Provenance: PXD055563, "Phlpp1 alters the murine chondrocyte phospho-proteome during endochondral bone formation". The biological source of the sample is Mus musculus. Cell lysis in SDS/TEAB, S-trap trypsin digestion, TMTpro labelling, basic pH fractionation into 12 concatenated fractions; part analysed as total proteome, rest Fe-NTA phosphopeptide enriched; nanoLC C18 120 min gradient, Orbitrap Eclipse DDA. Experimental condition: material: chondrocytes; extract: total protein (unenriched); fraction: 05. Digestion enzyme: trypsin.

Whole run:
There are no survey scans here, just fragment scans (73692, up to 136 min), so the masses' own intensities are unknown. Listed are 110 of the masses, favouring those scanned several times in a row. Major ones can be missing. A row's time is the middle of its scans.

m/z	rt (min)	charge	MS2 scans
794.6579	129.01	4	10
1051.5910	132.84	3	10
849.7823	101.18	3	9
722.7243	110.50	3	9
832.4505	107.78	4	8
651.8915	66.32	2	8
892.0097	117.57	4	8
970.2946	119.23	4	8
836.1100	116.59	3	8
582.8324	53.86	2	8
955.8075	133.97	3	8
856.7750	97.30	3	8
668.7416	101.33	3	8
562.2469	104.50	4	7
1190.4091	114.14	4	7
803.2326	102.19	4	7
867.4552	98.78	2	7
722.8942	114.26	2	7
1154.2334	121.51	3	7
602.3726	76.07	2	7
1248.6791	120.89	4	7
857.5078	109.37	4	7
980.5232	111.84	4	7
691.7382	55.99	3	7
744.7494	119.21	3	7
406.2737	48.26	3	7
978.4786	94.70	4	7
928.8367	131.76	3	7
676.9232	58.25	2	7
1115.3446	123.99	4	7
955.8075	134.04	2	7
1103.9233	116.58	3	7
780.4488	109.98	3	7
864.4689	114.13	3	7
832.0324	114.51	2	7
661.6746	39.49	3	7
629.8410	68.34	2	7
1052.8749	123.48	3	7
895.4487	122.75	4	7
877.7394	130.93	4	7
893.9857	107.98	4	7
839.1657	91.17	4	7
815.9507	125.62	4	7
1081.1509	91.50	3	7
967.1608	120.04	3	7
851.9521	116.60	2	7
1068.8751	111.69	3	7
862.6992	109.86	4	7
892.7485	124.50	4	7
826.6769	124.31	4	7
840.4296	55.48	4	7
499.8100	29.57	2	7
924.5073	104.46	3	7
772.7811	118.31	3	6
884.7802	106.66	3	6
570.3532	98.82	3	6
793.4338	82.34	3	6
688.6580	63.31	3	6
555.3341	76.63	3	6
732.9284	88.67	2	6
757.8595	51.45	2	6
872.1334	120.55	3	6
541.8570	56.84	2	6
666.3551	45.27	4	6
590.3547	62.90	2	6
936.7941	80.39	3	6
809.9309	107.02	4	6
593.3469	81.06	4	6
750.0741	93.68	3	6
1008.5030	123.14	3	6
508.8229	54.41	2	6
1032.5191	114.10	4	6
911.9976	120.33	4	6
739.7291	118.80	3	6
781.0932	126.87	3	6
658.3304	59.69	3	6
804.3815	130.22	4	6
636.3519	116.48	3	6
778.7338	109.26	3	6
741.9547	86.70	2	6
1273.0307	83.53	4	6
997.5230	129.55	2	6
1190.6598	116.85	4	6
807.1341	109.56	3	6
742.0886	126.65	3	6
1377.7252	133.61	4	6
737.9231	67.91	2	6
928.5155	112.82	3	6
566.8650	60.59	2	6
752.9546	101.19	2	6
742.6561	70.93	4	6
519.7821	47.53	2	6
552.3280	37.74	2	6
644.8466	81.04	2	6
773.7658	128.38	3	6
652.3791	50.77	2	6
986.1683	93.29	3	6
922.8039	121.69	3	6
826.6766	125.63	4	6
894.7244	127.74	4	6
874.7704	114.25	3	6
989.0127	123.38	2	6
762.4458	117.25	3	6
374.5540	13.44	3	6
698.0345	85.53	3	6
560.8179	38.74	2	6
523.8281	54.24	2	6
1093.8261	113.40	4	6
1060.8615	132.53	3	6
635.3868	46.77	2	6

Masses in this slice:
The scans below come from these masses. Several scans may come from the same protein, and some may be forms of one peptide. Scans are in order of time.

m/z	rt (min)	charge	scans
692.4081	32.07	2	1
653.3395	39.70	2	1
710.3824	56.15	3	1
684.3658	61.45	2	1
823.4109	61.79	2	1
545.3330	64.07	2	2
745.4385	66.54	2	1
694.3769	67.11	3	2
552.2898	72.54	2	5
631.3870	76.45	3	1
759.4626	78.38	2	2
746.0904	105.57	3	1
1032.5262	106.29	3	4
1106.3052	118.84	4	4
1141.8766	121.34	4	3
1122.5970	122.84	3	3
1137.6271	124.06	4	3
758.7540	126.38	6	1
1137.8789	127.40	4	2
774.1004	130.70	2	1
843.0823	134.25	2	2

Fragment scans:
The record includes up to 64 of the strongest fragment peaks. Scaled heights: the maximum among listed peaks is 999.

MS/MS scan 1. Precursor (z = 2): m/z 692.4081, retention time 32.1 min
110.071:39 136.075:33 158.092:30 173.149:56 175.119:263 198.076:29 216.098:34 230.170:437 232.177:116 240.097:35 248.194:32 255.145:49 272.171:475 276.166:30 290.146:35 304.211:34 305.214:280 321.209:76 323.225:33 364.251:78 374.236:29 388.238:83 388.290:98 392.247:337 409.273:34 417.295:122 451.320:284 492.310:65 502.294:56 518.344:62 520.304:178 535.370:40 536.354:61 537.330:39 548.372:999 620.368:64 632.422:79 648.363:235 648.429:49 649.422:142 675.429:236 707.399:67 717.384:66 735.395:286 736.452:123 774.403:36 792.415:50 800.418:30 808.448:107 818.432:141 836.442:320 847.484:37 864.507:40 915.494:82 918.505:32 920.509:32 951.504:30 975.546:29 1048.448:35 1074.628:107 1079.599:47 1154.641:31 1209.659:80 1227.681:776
Putative IDs:
- (tmtpro)-SQQSTPK(tmtpro): 0.99
Matched peaks:
mz,ion
216.098,QS internal
305.214,tag ion
364.251,a1
392.247,b1
451.320,y1
492.310,a2
502.294,b2-H2O
520.304,b2
548.372,y2
620.368,a3
648.363,b3
649.422,y3
707.399,a4
717.384,b4-H2O
735.395,b4
736.452,y4
808.448,a5
818.432,b5-H2O
836.442,b5
847.484,y5-NH3
864.507,y5
975.546,y6-NH3

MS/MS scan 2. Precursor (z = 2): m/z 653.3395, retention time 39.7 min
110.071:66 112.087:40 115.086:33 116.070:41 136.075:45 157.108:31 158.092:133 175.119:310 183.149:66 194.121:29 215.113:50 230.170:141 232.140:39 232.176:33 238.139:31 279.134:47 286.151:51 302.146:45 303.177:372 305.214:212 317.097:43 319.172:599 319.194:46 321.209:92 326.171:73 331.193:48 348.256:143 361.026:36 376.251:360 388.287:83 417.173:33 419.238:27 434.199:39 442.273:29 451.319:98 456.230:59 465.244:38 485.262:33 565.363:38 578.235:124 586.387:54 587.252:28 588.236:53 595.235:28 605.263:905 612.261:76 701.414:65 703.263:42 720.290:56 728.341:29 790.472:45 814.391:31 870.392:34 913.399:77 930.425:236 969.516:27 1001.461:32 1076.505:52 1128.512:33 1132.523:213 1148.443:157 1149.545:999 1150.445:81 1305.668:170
Putative IDs:
- (tmtpro)-APLDGNDSGR: 0.99
Matched peaks:
mz,ion
112.087,imm(R-NH3)
157.108,y1-H2O
158.092,y1-NH3
175.119,y1
215.113,y2-NH3
232.140,y2
302.146,y3-NH3
305.214,tag ion
319.172,y3
326.171,PLD internal
348.256,a1
376.251,b1
417.173,y4-NH3
434.199,y4
586.387,b3
587.252,y6-H2O
588.236,y6-NH3
605.263,y6
612.261,PLDGND internal
701.414,b4
703.263,y7-NH3
720.290,y7
913.399,y9-NH3
930.425,y9
1305.668,precursor

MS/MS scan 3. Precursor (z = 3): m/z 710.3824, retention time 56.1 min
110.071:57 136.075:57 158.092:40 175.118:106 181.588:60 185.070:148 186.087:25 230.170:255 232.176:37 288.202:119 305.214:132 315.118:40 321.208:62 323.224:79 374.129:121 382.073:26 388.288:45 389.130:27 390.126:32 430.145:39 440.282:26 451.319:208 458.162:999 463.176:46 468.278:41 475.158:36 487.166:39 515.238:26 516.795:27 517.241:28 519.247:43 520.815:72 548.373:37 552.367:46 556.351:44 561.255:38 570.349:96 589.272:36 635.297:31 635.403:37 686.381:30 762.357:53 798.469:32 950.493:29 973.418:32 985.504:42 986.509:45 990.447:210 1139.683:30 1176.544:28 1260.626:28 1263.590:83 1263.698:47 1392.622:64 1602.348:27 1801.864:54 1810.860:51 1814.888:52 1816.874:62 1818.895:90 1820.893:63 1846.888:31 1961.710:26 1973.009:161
Putative IDs:
- (tmtpro)-K(tmtpro)ESSVPMC(cam)QGELR: 0.99
Matched peaks:
mz,ion
158.092,y1-NH3
175.118,y1
288.202,y2
305.214,tag ion
520.815,b4^2+
570.349,b5^2+
762.357,y6
973.418,y8-NH3
990.447,y8
1139.683,b5
1176.544,y10
1263.590,y11
1392.622,y12

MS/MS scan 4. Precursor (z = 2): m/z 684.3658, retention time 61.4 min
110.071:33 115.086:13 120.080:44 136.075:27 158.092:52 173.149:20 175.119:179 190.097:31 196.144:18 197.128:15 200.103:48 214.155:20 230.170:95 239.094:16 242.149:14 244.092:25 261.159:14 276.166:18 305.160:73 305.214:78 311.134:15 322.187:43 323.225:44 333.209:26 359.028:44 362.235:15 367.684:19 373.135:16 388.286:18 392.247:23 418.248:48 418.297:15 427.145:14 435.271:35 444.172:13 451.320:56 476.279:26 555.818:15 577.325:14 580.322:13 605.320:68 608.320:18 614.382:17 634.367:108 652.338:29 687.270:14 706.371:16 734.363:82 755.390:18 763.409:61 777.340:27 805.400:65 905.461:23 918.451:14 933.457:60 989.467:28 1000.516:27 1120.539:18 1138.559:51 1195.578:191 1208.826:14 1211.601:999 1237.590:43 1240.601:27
Putative IDs:
- (tmtpro)-GNEEAQIFR: 0.99
Matched peaks:
mz,ion
120.080,imm(F)
158.092,y1-NH3
175.119,y1
305.160,y2-NH3
305.214,tag ion
322.187,y2
362.235,b1
373.135,NEE internal
418.248,y3-NH3
435.271,y3
444.172,NEEA internal
476.279,b2
577.325,a3
605.320,b3
634.367,y5
706.371,a4
734.363,b4
763.409,y6
805.400,b5
905.461,a6
933.457,b6
989.467,y8-NH3

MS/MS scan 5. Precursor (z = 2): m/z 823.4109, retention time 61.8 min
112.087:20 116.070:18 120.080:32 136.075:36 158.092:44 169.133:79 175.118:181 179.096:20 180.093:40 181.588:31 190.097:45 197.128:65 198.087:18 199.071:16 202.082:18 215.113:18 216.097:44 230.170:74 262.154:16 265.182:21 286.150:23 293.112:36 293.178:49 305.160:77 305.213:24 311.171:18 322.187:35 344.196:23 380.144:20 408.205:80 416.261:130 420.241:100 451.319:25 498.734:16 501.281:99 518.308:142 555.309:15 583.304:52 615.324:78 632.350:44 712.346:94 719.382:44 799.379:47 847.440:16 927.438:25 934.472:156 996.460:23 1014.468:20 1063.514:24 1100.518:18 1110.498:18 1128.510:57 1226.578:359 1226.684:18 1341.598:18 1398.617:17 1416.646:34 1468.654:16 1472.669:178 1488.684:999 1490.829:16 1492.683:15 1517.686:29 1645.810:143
Putative IDs:
- (tmtpro)-DYESQSNPVFR: 0.99
Matched peaks:
mz,ion
112.087,imm(R-NH3)
120.080,imm(F)
136.075,imm(Y)
158.092,y1-NH3
169.133,PV-CO internal
175.118,y1
197.128,PV internal
198.087,SQ-H2O internal
202.082,SN internal
216.097,SQ internal
293.112,YE internal
305.160,y2-NH3
305.213,tag ion
311.171,NPV internal
322.187,y2
344.196,PVF internal
380.144,YES internal
420.241,b1
501.281,y4-NH3
518.308,y4
555.309,a2
583.304,b2
615.324,y5-NH3
632.350,y5
712.346,b3
719.382,y6
799.379,b4
847.440,y7
927.438,b5
934.472,y8
996.460,b6-H2O
1014.468,b6
1063.514,y9
1100.518,a7
1110.498,b7-H2O
1128.510,b7
1226.578,y10
1645.810,precursor

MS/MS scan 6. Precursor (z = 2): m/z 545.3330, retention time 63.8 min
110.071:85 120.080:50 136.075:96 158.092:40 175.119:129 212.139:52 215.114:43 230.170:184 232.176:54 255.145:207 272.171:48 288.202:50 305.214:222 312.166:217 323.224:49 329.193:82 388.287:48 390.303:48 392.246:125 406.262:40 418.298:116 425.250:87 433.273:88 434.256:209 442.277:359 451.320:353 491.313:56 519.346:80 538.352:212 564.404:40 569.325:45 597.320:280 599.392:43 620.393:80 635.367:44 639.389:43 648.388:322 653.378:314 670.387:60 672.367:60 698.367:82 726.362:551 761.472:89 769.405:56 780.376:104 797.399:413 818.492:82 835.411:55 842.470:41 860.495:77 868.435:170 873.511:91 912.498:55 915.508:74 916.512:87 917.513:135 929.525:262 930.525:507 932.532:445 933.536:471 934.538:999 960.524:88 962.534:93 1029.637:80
Putative IDs:
- (tmtpro)-LTEIGPR: 0.99
Matched peaks:
mz,ion
158.092,y1-NH3
175.119,y1
255.145,y2-NH3
272.171,y2
305.214,tag ion
312.166,y3-NH3
329.193,y3
390.303,a1
418.298,b1
425.250,y4-NH3
442.277,y4
519.346,b2
620.393,a3
648.388,b3
672.367,y6
761.472,b4
818.492,b5

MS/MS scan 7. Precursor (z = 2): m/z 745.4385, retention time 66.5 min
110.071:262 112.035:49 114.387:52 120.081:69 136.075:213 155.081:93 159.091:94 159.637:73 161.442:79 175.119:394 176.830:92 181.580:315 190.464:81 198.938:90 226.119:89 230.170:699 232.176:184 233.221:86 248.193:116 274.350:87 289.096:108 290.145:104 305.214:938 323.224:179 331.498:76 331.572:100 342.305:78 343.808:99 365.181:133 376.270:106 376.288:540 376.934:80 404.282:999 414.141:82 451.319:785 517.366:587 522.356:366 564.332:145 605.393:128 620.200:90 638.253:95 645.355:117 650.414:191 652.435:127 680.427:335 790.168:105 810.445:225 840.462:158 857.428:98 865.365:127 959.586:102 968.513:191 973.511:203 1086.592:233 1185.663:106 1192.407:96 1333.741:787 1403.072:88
Putative IDs:
- (tmtpro)-VLYC(cam)QAK(tmtpro): 0.99
Matched peaks:
mz,ion
136.075,imm(Y)
289.096,C(cam)Q internal
305.214,tag ion
376.288,a1
404.282,b1
451.319,y1
517.366,b2
522.356,y2
650.414,y3
652.435,a3
680.427,b3
810.445,y4
840.462,b4
968.513,b5
973.511,y5
1086.592,y6

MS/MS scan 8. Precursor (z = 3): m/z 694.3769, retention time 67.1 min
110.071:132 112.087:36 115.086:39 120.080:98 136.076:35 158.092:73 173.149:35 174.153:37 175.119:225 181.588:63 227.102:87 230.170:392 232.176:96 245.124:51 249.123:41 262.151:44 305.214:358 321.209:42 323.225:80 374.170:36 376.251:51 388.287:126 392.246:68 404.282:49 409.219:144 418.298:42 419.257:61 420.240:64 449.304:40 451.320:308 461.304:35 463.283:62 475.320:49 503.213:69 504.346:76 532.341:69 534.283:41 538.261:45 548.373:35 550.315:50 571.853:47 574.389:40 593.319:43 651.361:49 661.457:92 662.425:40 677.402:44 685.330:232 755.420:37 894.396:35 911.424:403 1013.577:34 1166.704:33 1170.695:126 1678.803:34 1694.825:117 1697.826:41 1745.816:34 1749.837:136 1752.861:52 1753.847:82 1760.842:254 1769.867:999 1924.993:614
Putative IDs:
- (tmtpro)-SASTSK(tmtpro)PEFEFSR: 0.99
Matched peaks:
mz,ion
112.087,imm(R-NH3)
120.080,imm(F)
158.092,y1-NH3
175.119,y1
245.124,y2-NH3
262.151,y2
305.214,tag ion
374.170,PEF internal
392.246,b1
409.219,y3
463.283,b2
503.213,PEFE internal
538.261,y4
550.315,b3
651.361,b4
685.330,y5
894.396,y7-NH3
911.424,y7
1170.695,b6

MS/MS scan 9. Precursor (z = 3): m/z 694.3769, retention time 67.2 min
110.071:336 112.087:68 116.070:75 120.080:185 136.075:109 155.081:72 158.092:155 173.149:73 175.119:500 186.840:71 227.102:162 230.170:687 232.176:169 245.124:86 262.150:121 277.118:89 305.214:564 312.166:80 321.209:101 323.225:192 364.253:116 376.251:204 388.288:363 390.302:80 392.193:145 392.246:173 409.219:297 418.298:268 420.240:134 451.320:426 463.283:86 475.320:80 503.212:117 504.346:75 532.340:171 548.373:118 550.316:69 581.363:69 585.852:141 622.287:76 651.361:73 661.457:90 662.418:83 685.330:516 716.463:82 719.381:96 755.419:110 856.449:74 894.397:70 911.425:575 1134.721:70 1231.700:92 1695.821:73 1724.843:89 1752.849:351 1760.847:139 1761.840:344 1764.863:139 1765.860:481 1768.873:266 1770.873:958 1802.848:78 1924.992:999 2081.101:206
The same precursor as scan 8 and at about the same time. Recurring here: that scan's b2, b3, b4, y1, y2, y3, y5 and y7.
Putative IDs:
- (tmtpro)-SASTSK(tmtpro)PEFEFSR: 0.99
Matched peaks:
mz,ion
112.087,imm(R-NH3)
120.080,imm(F)
158.092,y1-NH3
175.119,y1
245.124,y2-NH3
262.150,y2
305.214,tag ion
364.253,a1
392.193,y3-NH3
392.246,b1
409.219,y3
463.283,b2
503.212,PEFE internal
550.316,b3
585.852,b6^2+
651.361,b4
685.330,y5
894.397,y7-NH3
911.425,y7
2081.101,precursor

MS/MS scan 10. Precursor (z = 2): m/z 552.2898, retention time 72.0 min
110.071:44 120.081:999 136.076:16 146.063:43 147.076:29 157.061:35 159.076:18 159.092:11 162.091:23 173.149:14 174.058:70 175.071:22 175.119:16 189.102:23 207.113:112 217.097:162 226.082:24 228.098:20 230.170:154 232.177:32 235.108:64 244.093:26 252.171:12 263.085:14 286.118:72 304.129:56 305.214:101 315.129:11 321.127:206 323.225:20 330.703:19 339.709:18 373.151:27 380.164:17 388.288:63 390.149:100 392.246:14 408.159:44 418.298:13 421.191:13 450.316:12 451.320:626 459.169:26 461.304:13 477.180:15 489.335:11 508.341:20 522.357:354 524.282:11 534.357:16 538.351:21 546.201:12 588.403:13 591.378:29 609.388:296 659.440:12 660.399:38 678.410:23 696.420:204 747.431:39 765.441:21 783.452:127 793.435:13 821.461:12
Putative IDs:
- (ac)-MFSSSAK(tmtpro): 0.99
Matched peaks:
mz,ion
120.081,imm(F)
146.063,a1
147.076,SS-CO internal
157.061,SS-H2O internal
159.076,SA internal
174.058,b1
175.071,SS internal
207.113,FS-CO internal
217.097,FS-H2O internal
235.108,FS internal
305.214,tag ion
321.127,b2
339.709,y4-H2O^2+
380.164,a3
390.149,b3-H2O
408.159,b3
451.320,y1
477.180,b4-H2O
522.357,y2
591.378,y3-H2O
609.388,y3
678.410,y4-H2O
696.420,y4
765.441,y5-H2O
783.452,y5

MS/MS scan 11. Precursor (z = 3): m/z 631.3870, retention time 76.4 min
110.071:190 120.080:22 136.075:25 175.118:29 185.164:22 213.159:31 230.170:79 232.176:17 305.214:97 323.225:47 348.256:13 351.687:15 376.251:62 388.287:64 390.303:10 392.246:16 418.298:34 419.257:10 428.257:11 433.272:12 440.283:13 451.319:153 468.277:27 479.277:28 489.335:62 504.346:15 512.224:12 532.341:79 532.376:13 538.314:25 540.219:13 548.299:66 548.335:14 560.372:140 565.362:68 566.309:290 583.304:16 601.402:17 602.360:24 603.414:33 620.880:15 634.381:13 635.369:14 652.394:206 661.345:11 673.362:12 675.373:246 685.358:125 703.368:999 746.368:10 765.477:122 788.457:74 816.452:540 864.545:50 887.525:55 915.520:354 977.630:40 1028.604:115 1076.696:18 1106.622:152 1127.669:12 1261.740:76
Putative IDs:
- (tmtpro)-SSSHIVLVISNK(tmtpro): 0.99
Matched peaks:
mz,ion
110.071,imm(H)
185.164,IV-CO internal
213.159,IV internal
305.214,tag ion
392.246,b1
451.319,y1
479.277,b2
538.314,a3
548.299,b3-H2O
548.335,y2-NH3
565.362,y2
566.309,b3
620.880,b9^2+
634.381,y3-H2O
635.369,y3-NH3
652.394,y3
675.373,a4
685.358,b4-H2O
703.368,b4
765.477,y4
788.457,a5
816.452,b5
864.545,y5
887.525,a6
915.520,b6
977.630,y6
1028.604,b7
1076.696,y7
1127.669,b8

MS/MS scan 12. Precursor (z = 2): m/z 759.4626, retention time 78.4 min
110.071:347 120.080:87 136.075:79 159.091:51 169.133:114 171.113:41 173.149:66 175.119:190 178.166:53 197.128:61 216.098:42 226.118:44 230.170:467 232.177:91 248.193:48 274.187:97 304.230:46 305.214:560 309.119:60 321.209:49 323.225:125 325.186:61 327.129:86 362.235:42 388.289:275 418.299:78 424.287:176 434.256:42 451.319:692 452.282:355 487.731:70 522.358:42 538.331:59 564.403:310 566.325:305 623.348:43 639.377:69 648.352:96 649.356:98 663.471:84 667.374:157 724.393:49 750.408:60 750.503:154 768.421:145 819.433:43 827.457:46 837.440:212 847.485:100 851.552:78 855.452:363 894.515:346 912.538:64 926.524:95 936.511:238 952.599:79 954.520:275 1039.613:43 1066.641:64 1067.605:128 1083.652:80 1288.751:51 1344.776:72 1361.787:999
Putative IDs:
- (tmtpro)-FNTTSVIK(tmtpro): 0.99
Matched peaks:
mz,ion
120.080,imm(F)
216.098,NT internal
305.214,tag ion
424.287,a1
451.319,y1
452.282,b1
538.331,a2
564.403,y2
566.325,b2
639.377,a3
649.356,b3-H2O
663.471,y3
667.374,b3
750.408,b4-H2O
750.503,y4
768.421,b4
827.457,a5
837.440,b5-H2O
851.552,y5
855.452,b5
926.524,a6
936.511,b6-H2O
952.599,y6
954.520,b6
1039.613,a7
1066.641,y7
1067.605,b7

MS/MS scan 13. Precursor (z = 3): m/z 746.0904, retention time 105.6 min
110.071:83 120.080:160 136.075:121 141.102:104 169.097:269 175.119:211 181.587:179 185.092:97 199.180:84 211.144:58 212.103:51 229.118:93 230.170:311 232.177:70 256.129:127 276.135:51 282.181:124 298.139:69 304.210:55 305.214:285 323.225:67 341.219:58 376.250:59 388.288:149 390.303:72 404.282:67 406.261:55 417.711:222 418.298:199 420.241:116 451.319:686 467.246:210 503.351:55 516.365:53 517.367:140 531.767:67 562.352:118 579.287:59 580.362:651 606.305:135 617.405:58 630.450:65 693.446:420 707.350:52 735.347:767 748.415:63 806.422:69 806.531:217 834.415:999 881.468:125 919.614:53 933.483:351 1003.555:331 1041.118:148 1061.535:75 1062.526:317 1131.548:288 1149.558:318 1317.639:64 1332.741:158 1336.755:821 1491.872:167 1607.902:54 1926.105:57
Putative IDs:
- (tmtpro)-DGEEVVESPALLLEK(tmtpro): 0.99
Matched peaks:
mz,ion
141.102,PA-CO internal
169.097,PA internal
185.092,SP internal
229.118,EV internal
256.129,SPA internal
282.181,PAL internal
305.214,tag ion
420.241,b1
451.319,y1
562.352,y2-H2O
580.362,y2
606.305,b3
693.446,y3
707.350,a4
735.347,b4
806.422,a5
806.531,y4
834.415,b5
919.614,y5
933.483,b6
1062.526,b7
1131.548,b8-H2O
1149.558,b8
1317.639,b10

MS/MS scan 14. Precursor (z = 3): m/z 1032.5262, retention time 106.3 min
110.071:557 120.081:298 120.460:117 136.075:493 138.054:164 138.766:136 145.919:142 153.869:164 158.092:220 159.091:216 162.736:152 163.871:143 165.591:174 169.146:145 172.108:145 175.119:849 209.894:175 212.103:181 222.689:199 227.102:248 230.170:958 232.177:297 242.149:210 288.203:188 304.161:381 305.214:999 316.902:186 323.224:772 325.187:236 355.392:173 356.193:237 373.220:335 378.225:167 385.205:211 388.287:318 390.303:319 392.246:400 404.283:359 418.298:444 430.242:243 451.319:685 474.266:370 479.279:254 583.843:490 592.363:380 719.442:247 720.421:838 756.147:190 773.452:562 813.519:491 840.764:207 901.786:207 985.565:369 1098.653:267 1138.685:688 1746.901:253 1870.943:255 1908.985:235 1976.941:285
Putative IDs:
- (tmtpro)-SSLQYSSPAPGGC(cam)GDQTLGDLLLTPTR: 0.90
Matched peaks:
mz,ion
136.075,imm(Y)
158.092,y1-NH3
175.119,y1
212.103,PGG internal
305.214,tag ion
356.193,y3-NH3
373.220,y3
392.246,b1
474.266,y4
479.279,b2
592.363,b3
720.421,b4
813.519,y7
985.565,y9
1098.653,y10
1870.943,y18

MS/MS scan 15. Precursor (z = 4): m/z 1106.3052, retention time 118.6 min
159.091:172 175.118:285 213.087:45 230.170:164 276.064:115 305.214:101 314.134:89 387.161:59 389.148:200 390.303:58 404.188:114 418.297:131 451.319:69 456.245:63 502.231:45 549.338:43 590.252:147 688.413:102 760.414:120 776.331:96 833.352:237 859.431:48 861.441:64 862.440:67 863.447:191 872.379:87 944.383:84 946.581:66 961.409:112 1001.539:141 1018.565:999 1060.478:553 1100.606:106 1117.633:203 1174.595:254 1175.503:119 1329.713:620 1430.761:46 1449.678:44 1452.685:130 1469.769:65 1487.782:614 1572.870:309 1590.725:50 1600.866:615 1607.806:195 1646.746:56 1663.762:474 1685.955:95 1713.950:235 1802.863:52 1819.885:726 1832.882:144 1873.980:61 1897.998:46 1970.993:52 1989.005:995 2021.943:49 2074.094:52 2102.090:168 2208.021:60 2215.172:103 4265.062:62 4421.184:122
Putative IDs:
- (tmtpro)-IMRPTDVPDTGLLC(cam)DLLWSDPDK(tmtpro)DVQGWGENDR: 0.99
Matched peaks:
mz,ion
159.091,imm(W)
175.118,y1
213.087,PD internal
276.064,C(cam)D internal
305.214,tag ion
314.134,PTD internal
387.161,y3-NH3
389.148,LC(cam)D internal
390.303,a1
404.188,y3
418.297,b1
502.231,LLC(cam)D internal
549.338,b2
590.252,y5
688.413,b3-NH3
760.414,DPDK(tmtpro) internal
776.331,y6
833.352,y7
944.383,y8-NH3
961.409,y8
1001.539,b6-NH3
1018.565,b6
1060.478,y9
1100.606,b7-NH3
1117.633,b7
1175.503,y10
1329.713,b9
1430.761,b10
1469.769,b11-H2O
1487.782,b11
1572.870,a12
1600.866,b12
1607.806,y11
1685.955,a13
1713.950,b13
1802.863,y13-NH3
1819.885,y13
1873.980,b14
1970.993,b15-H2O
1989.005,b15
2021.943,y15
2074.094,a16
2102.090,b16
2208.021,y16
2215.172,b17

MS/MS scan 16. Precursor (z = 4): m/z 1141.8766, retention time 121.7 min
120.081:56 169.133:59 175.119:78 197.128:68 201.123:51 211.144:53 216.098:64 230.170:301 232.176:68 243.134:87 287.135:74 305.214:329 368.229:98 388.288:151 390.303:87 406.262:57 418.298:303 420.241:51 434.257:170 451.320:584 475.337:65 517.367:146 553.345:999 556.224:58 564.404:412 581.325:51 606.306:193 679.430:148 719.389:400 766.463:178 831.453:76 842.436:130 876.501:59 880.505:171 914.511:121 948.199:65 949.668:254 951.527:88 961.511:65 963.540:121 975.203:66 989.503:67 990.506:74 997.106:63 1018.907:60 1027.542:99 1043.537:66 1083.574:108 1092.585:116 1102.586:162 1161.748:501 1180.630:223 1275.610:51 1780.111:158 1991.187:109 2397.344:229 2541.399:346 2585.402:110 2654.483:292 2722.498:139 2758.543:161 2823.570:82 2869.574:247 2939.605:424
Putative IDs:
- (tmtpro)-IVK(tmtpro)PN(deam)GEK(tmtpro)PDEFESGISQALLELEM(ox)NSDLK(tmtpro): 0.98
Matched peaks:
mz,ion
120.081,imm(F)
201.123,IS internal
216.098,SQ internal
243.134,LE internal
287.135,SQA internal
305.214,tag ion
390.303,a1
418.298,b1
451.320,y1
475.337,b3^2+
517.367,b2
564.404,y2
679.430,y3
766.463,y4
831.453,PN(deam)GEK(tmtpro) internal
880.505,y5
914.511,b17^3+
949.668,b3
963.540,y6-CH4SO
1027.542,y6
1092.585,y7-CH4SO
1161.748,b5
1780.111,b8
2397.344,b13
2541.399,b15
2654.483,b16
2869.574,b18

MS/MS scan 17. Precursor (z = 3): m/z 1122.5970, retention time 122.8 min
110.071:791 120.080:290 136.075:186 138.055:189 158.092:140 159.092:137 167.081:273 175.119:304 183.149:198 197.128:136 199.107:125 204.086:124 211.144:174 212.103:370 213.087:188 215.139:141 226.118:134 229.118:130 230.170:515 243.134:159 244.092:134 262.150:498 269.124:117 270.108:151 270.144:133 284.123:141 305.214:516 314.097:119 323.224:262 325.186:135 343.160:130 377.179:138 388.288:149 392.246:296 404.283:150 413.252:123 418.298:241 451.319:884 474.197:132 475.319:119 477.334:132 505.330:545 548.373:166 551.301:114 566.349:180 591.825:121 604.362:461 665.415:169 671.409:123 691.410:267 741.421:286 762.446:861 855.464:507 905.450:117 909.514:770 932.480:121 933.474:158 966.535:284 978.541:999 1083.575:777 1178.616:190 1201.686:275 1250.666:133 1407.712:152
Putative IDs:
- (tmtpro)-SIWAFGPDATGPNILVDDTLPSEVDK(tmtpro): 0.90
Matched peaks:
mz,ion
120.080,imm(F)
159.092,imm(W)
269.124,GPN internal
270.108,GPD internal
284.123,PDA internal
305.214,tag ion
325.186,PNI internal
392.246,b1
451.319,y1
477.334,a2
505.330,b2
566.349,y2
665.415,y3
691.410,b3
762.446,b4
909.514,b5
966.535,b6
978.541,y6
1178.616,b8
1407.712,b11

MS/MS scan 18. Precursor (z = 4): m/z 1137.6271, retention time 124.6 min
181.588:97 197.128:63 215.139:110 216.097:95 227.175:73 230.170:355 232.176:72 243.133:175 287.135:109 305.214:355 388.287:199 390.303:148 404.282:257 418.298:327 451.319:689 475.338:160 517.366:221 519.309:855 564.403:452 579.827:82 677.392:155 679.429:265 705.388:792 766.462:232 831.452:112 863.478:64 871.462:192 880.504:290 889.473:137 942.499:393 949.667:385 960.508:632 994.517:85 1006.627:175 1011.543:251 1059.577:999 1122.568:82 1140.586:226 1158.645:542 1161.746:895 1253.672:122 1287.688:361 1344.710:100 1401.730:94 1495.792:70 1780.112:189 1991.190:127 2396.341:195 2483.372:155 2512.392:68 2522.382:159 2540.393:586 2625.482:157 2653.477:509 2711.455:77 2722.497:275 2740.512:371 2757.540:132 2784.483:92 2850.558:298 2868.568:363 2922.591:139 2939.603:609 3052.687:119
Against scan 16, the neutral mass is about 17.00 Da lighter. The peaks in common include that scan's b2, b3, b3^2+, y1, y2, y3, y4 and y5.
Putative IDs:
- (tmtpro)-IVK(tmtpro)PNGEK(tmtpro)PDEFESGISQALLELEMNSDLK(tmtpro): 0.99
Matched peaks:
mz,ion
215.139,LE-CO internal
216.097,SQ internal
227.175,LL internal
243.133,LE internal
287.135,SQA internal
305.214,tag ion
390.303,a1
418.298,b1
451.319,y1
475.338,b3^2+
517.366,b2
564.403,y2
679.429,y3
766.462,y4
831.452,y12-H2O^2+
863.478,y5-NH3
880.504,y5
949.667,b3
994.517,y6-NH3
1011.543,y6
1122.568,y7-H2O
1140.586,y7
1253.672,y8
1495.792,y10
1991.190,b10
2396.341,b13
2483.372,b14
2522.382,b15-H2O
2540.393,b15
2625.482,a16
2653.477,b16
2722.497,b17-H2O
2740.512,b17
2850.558,b18-H2O
2868.568,b18
2922.591,b19-NH3
2939.603,b19
3052.687,b20

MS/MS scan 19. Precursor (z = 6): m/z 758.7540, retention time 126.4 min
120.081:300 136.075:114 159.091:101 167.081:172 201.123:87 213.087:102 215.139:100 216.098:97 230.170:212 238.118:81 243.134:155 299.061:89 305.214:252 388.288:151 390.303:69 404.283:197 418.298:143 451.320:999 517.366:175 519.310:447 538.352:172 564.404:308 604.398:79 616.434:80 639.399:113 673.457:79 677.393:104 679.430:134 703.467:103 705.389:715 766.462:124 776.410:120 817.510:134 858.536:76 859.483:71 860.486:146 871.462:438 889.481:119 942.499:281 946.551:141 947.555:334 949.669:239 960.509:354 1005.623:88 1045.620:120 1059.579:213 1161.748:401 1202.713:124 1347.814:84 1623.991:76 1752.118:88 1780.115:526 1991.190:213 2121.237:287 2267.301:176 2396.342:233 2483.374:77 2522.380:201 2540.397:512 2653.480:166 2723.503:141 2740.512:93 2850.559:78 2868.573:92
The same neutral mass as scan 18, at another charge, but 2 min later. Recurring here: scan 18's b15, b16, b17, b18, y1, y2, y3 and y4.
Putative IDs:
- (tmtpro)-IVK(tmtpro)PNGEK(tmtpro)PDEFESGISQALLELEMNSDLK(tmtpro): 0.99
Matched peaks:
mz,ion
120.081,imm(F)
305.214,tag ion
390.303,a1
418.298,b1
451.320,y1
517.366,b2
564.404,y2
679.430,y3
766.462,y4
949.669,b3
1991.190,b10
2267.301,b12
2396.342,b13
2483.374,b14
2522.380,b15-H2O
2540.397,b15
2653.480,b16
2723.503,b17-NH3
2740.512,b17
2850.559,b18-H2O
2868.573,b18
Further peaks fit a co-eluting peptide: (tmtpro)-VLSVGGEVVGIVGYTSK(tmtpro) [z=3] - y2 538.352, b3 604.398, y3 639.399, b4 703.467, b6 817.510, y5 859.483, b7 946.551, b8 1045.620

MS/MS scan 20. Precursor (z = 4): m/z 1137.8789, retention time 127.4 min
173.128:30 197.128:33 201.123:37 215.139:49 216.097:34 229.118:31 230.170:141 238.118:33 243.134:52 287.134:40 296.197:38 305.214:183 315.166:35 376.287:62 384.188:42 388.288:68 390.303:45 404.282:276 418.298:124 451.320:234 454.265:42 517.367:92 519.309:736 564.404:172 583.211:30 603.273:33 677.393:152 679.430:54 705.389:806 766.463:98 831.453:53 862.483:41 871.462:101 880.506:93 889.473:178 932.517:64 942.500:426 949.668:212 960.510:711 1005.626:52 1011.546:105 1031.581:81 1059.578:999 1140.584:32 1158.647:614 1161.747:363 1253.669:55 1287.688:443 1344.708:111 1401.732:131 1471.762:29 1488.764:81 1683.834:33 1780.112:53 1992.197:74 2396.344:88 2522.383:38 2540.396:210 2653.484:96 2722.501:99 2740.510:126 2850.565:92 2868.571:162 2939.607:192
Relative to scan 19, this peptide measures about 1.01 Da heavier. The peaks in common include scan 19's b1, b2, b3, y1, y2, y3 and y4. Shifted by that mass: scan 19's b10 to 1992.197.
Putative IDs:
- (tmtpro)-IVK(tmtpro)PN(deam)GEK(tmtpro)PDEFESGISQALLELEMNSDLK(tmtpro): 0.90
Matched peaks:
mz,ion
287.134,SQA internal
305.214,tag ion
390.303,a1
418.298,b1
451.320,y1
517.367,b2
564.404,y2
679.430,y3
766.463,y4
831.453,y12-H2O^2+
880.506,y5
949.668,b3
1011.546,y6
1140.584,y7
1161.747,b5
1253.669,y8
1344.708,y28^3+
1780.112,b8
1992.197,b10

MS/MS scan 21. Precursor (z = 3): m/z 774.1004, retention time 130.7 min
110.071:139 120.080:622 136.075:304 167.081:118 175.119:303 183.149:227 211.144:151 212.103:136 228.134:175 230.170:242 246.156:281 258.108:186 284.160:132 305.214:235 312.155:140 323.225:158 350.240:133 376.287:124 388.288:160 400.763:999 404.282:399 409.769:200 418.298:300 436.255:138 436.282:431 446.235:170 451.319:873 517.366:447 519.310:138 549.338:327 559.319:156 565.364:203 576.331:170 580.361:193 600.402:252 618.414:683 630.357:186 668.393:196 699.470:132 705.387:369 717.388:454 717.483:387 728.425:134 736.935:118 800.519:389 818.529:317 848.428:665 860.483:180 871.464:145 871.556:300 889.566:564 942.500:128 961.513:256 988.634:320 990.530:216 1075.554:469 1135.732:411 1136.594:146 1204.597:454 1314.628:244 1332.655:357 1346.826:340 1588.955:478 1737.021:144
Putative IDs:
- (tmtpro)-VLTVTAVQENLMSALAEAR: 0.99
Matched peaks:
mz,ion
175.119,y1
228.134,VQ internal
246.156,y2
258.108,QE internal
305.214,tag ion
376.287,a1
404.282,b1
446.235,y4
517.366,b2
559.319,y5
600.402,b3-H2O
618.414,b3
630.357,y6
699.470,b4-H2O
717.388,y7
717.483,b4
800.519,b5-H2O
818.529,b5
848.428,y8
871.556,b6-H2O
889.566,b6
961.513,y9
988.634,b7
1075.554,y10
1204.597,y11
1332.655,y12

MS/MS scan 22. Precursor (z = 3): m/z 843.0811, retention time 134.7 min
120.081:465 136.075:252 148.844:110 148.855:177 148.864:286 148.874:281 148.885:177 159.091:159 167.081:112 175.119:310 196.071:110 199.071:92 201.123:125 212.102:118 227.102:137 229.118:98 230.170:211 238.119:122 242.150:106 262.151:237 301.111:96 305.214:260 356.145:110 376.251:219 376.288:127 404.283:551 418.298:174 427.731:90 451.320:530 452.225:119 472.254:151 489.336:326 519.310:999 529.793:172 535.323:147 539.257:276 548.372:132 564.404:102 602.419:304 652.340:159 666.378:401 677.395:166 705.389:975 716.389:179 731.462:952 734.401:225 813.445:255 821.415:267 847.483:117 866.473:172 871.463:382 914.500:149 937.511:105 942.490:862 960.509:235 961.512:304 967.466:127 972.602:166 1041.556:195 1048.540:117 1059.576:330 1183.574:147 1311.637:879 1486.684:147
Putative IDs:
- (tmtpro)-VFDFEVSSEDMATLLSYNR: 0.98
Matched peaks:
mz,ion
120.081,imm(F)
136.075,imm(Y)
175.119,y1
305.214,tag ion
376.288,a1
404.283,b1
452.225,y3
539.257,y4
652.340,y5
666.378,b3
813.445,b4
866.473,y7
914.500,a5
937.511,y8
942.490,b5
1041.556,b6
1183.574,y10
1486.684,y13

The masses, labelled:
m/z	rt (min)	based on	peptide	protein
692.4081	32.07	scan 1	(tmtpro)-SQQSTPK(tmtpro)	Baz1a
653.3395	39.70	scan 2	(tmtpro)-APLDGNDSGR	Baz1a
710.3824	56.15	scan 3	(tmtpro)-K(tmtpro)ESSVPMC(cam)QGELR	Ogfod1
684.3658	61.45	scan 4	(tmtpro)-GNEEAQIFR	Eftud2
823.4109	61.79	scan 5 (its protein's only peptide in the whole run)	(tmtpro)-DYESQSNPVFR	Clcc1 (rests on one peptide)
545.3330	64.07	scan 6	(tmtpro)-LTEIGPR	Ppan
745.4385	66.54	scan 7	(tmtpro)-VLYC(cam)QAK(tmtpro)	Obsl1
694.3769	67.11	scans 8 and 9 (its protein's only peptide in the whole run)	(tmtpro)-SASTSK(tmtpro)PEFEFSR	Secisbp2 (rests on one peptide)
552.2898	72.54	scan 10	(ac)-MFSSSAK(tmtpro)	Rps7
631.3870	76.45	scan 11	(tmtpro)-SSSHIVLVISNK(tmtpro)	Gart
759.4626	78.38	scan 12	(tmtpro)-FNTTSVIK(tmtpro)	Eftud2
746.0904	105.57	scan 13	(tmtpro)-DGEEVVESPALLLEK(tmtpro)	Obsl1
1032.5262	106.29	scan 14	(tmtpro)-SSLQYSSPAPGGC(cam)GDQTLGDLLLTPTR	Gart
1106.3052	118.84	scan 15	(tmtpro)-IMRPTDVPDTGLLC(cam)DLLWSDPDK(tmtpro)DVQGWGENDR	Ppp1cb
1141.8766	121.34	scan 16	(tmtpro)-IVK(tmtpro)PN(deam)GEK(tmtpro)PDEFESGISQALLELEM(ox)NSDLK(tmtpro)	Rps7
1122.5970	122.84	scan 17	(tmtpro)-SIWAFGPDATGPNILVDDTLPSEVDK(tmtpro)	Eftud2
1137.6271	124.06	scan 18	(tmtpro)-IVK(tmtpro)PNGEK(tmtpro)PDEFESGISQALLELEMNSDLK(tmtpro)	Rps7
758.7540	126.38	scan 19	(tmtpro)-IVK(tmtpro)PNGEK(tmtpro)PDEFESGISQALLELEMNSDLK(tmtpro)	Rps7
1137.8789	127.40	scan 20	(tmtpro)-IVK(tmtpro)PN(deam)GEK(tmtpro)PDEFESGISQALLELEMNSDLK(tmtpro)	Rps7
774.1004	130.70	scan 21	(tmtpro)-VLTVTAVQENLMSALAEAR	Gart
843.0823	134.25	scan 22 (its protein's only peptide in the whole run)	(tmtpro)-VFDFEVSSEDMATLLSYNR	Akr1b1 (rests on one peptide)

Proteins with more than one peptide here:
- Scans 1 and 2: 2 peptides of Bromodomain adjacent to zinc finger domain protein 1A (Baz1a, O88379). These scans cover residues 1099-1108 and 1299-1305 of its 1555 residues.
- Scans 4, 12 and 17: 3 peptides of 116 kDa U5 small nuclear ribonucleoprotein component (Eftud2, O08810). These scans cover residues 569-577, 581-588 and 730-755 of its 971 residues.
- Scans 7 and 13: 2 peptides of Obscurin-like protein 1 (Obsl1, D3YYU8). These scans cover residues 306-312 and 934-948 of its 1804 residues.
- Scans 10, 16, 18, 19 and 20: 2 peptides of Small ribosomal subunit protein eS7 (Rps7, P62082). These scans cover residues 1-37 of its 194 residues.
- Scans 11, 14 and 21: 3 peptides of Trifunctional purine biosynthetic protein adenosine-3 (Gart, Q64737). These scans cover residues 386-404, 634-660 and 833-844 of its 1010 residues.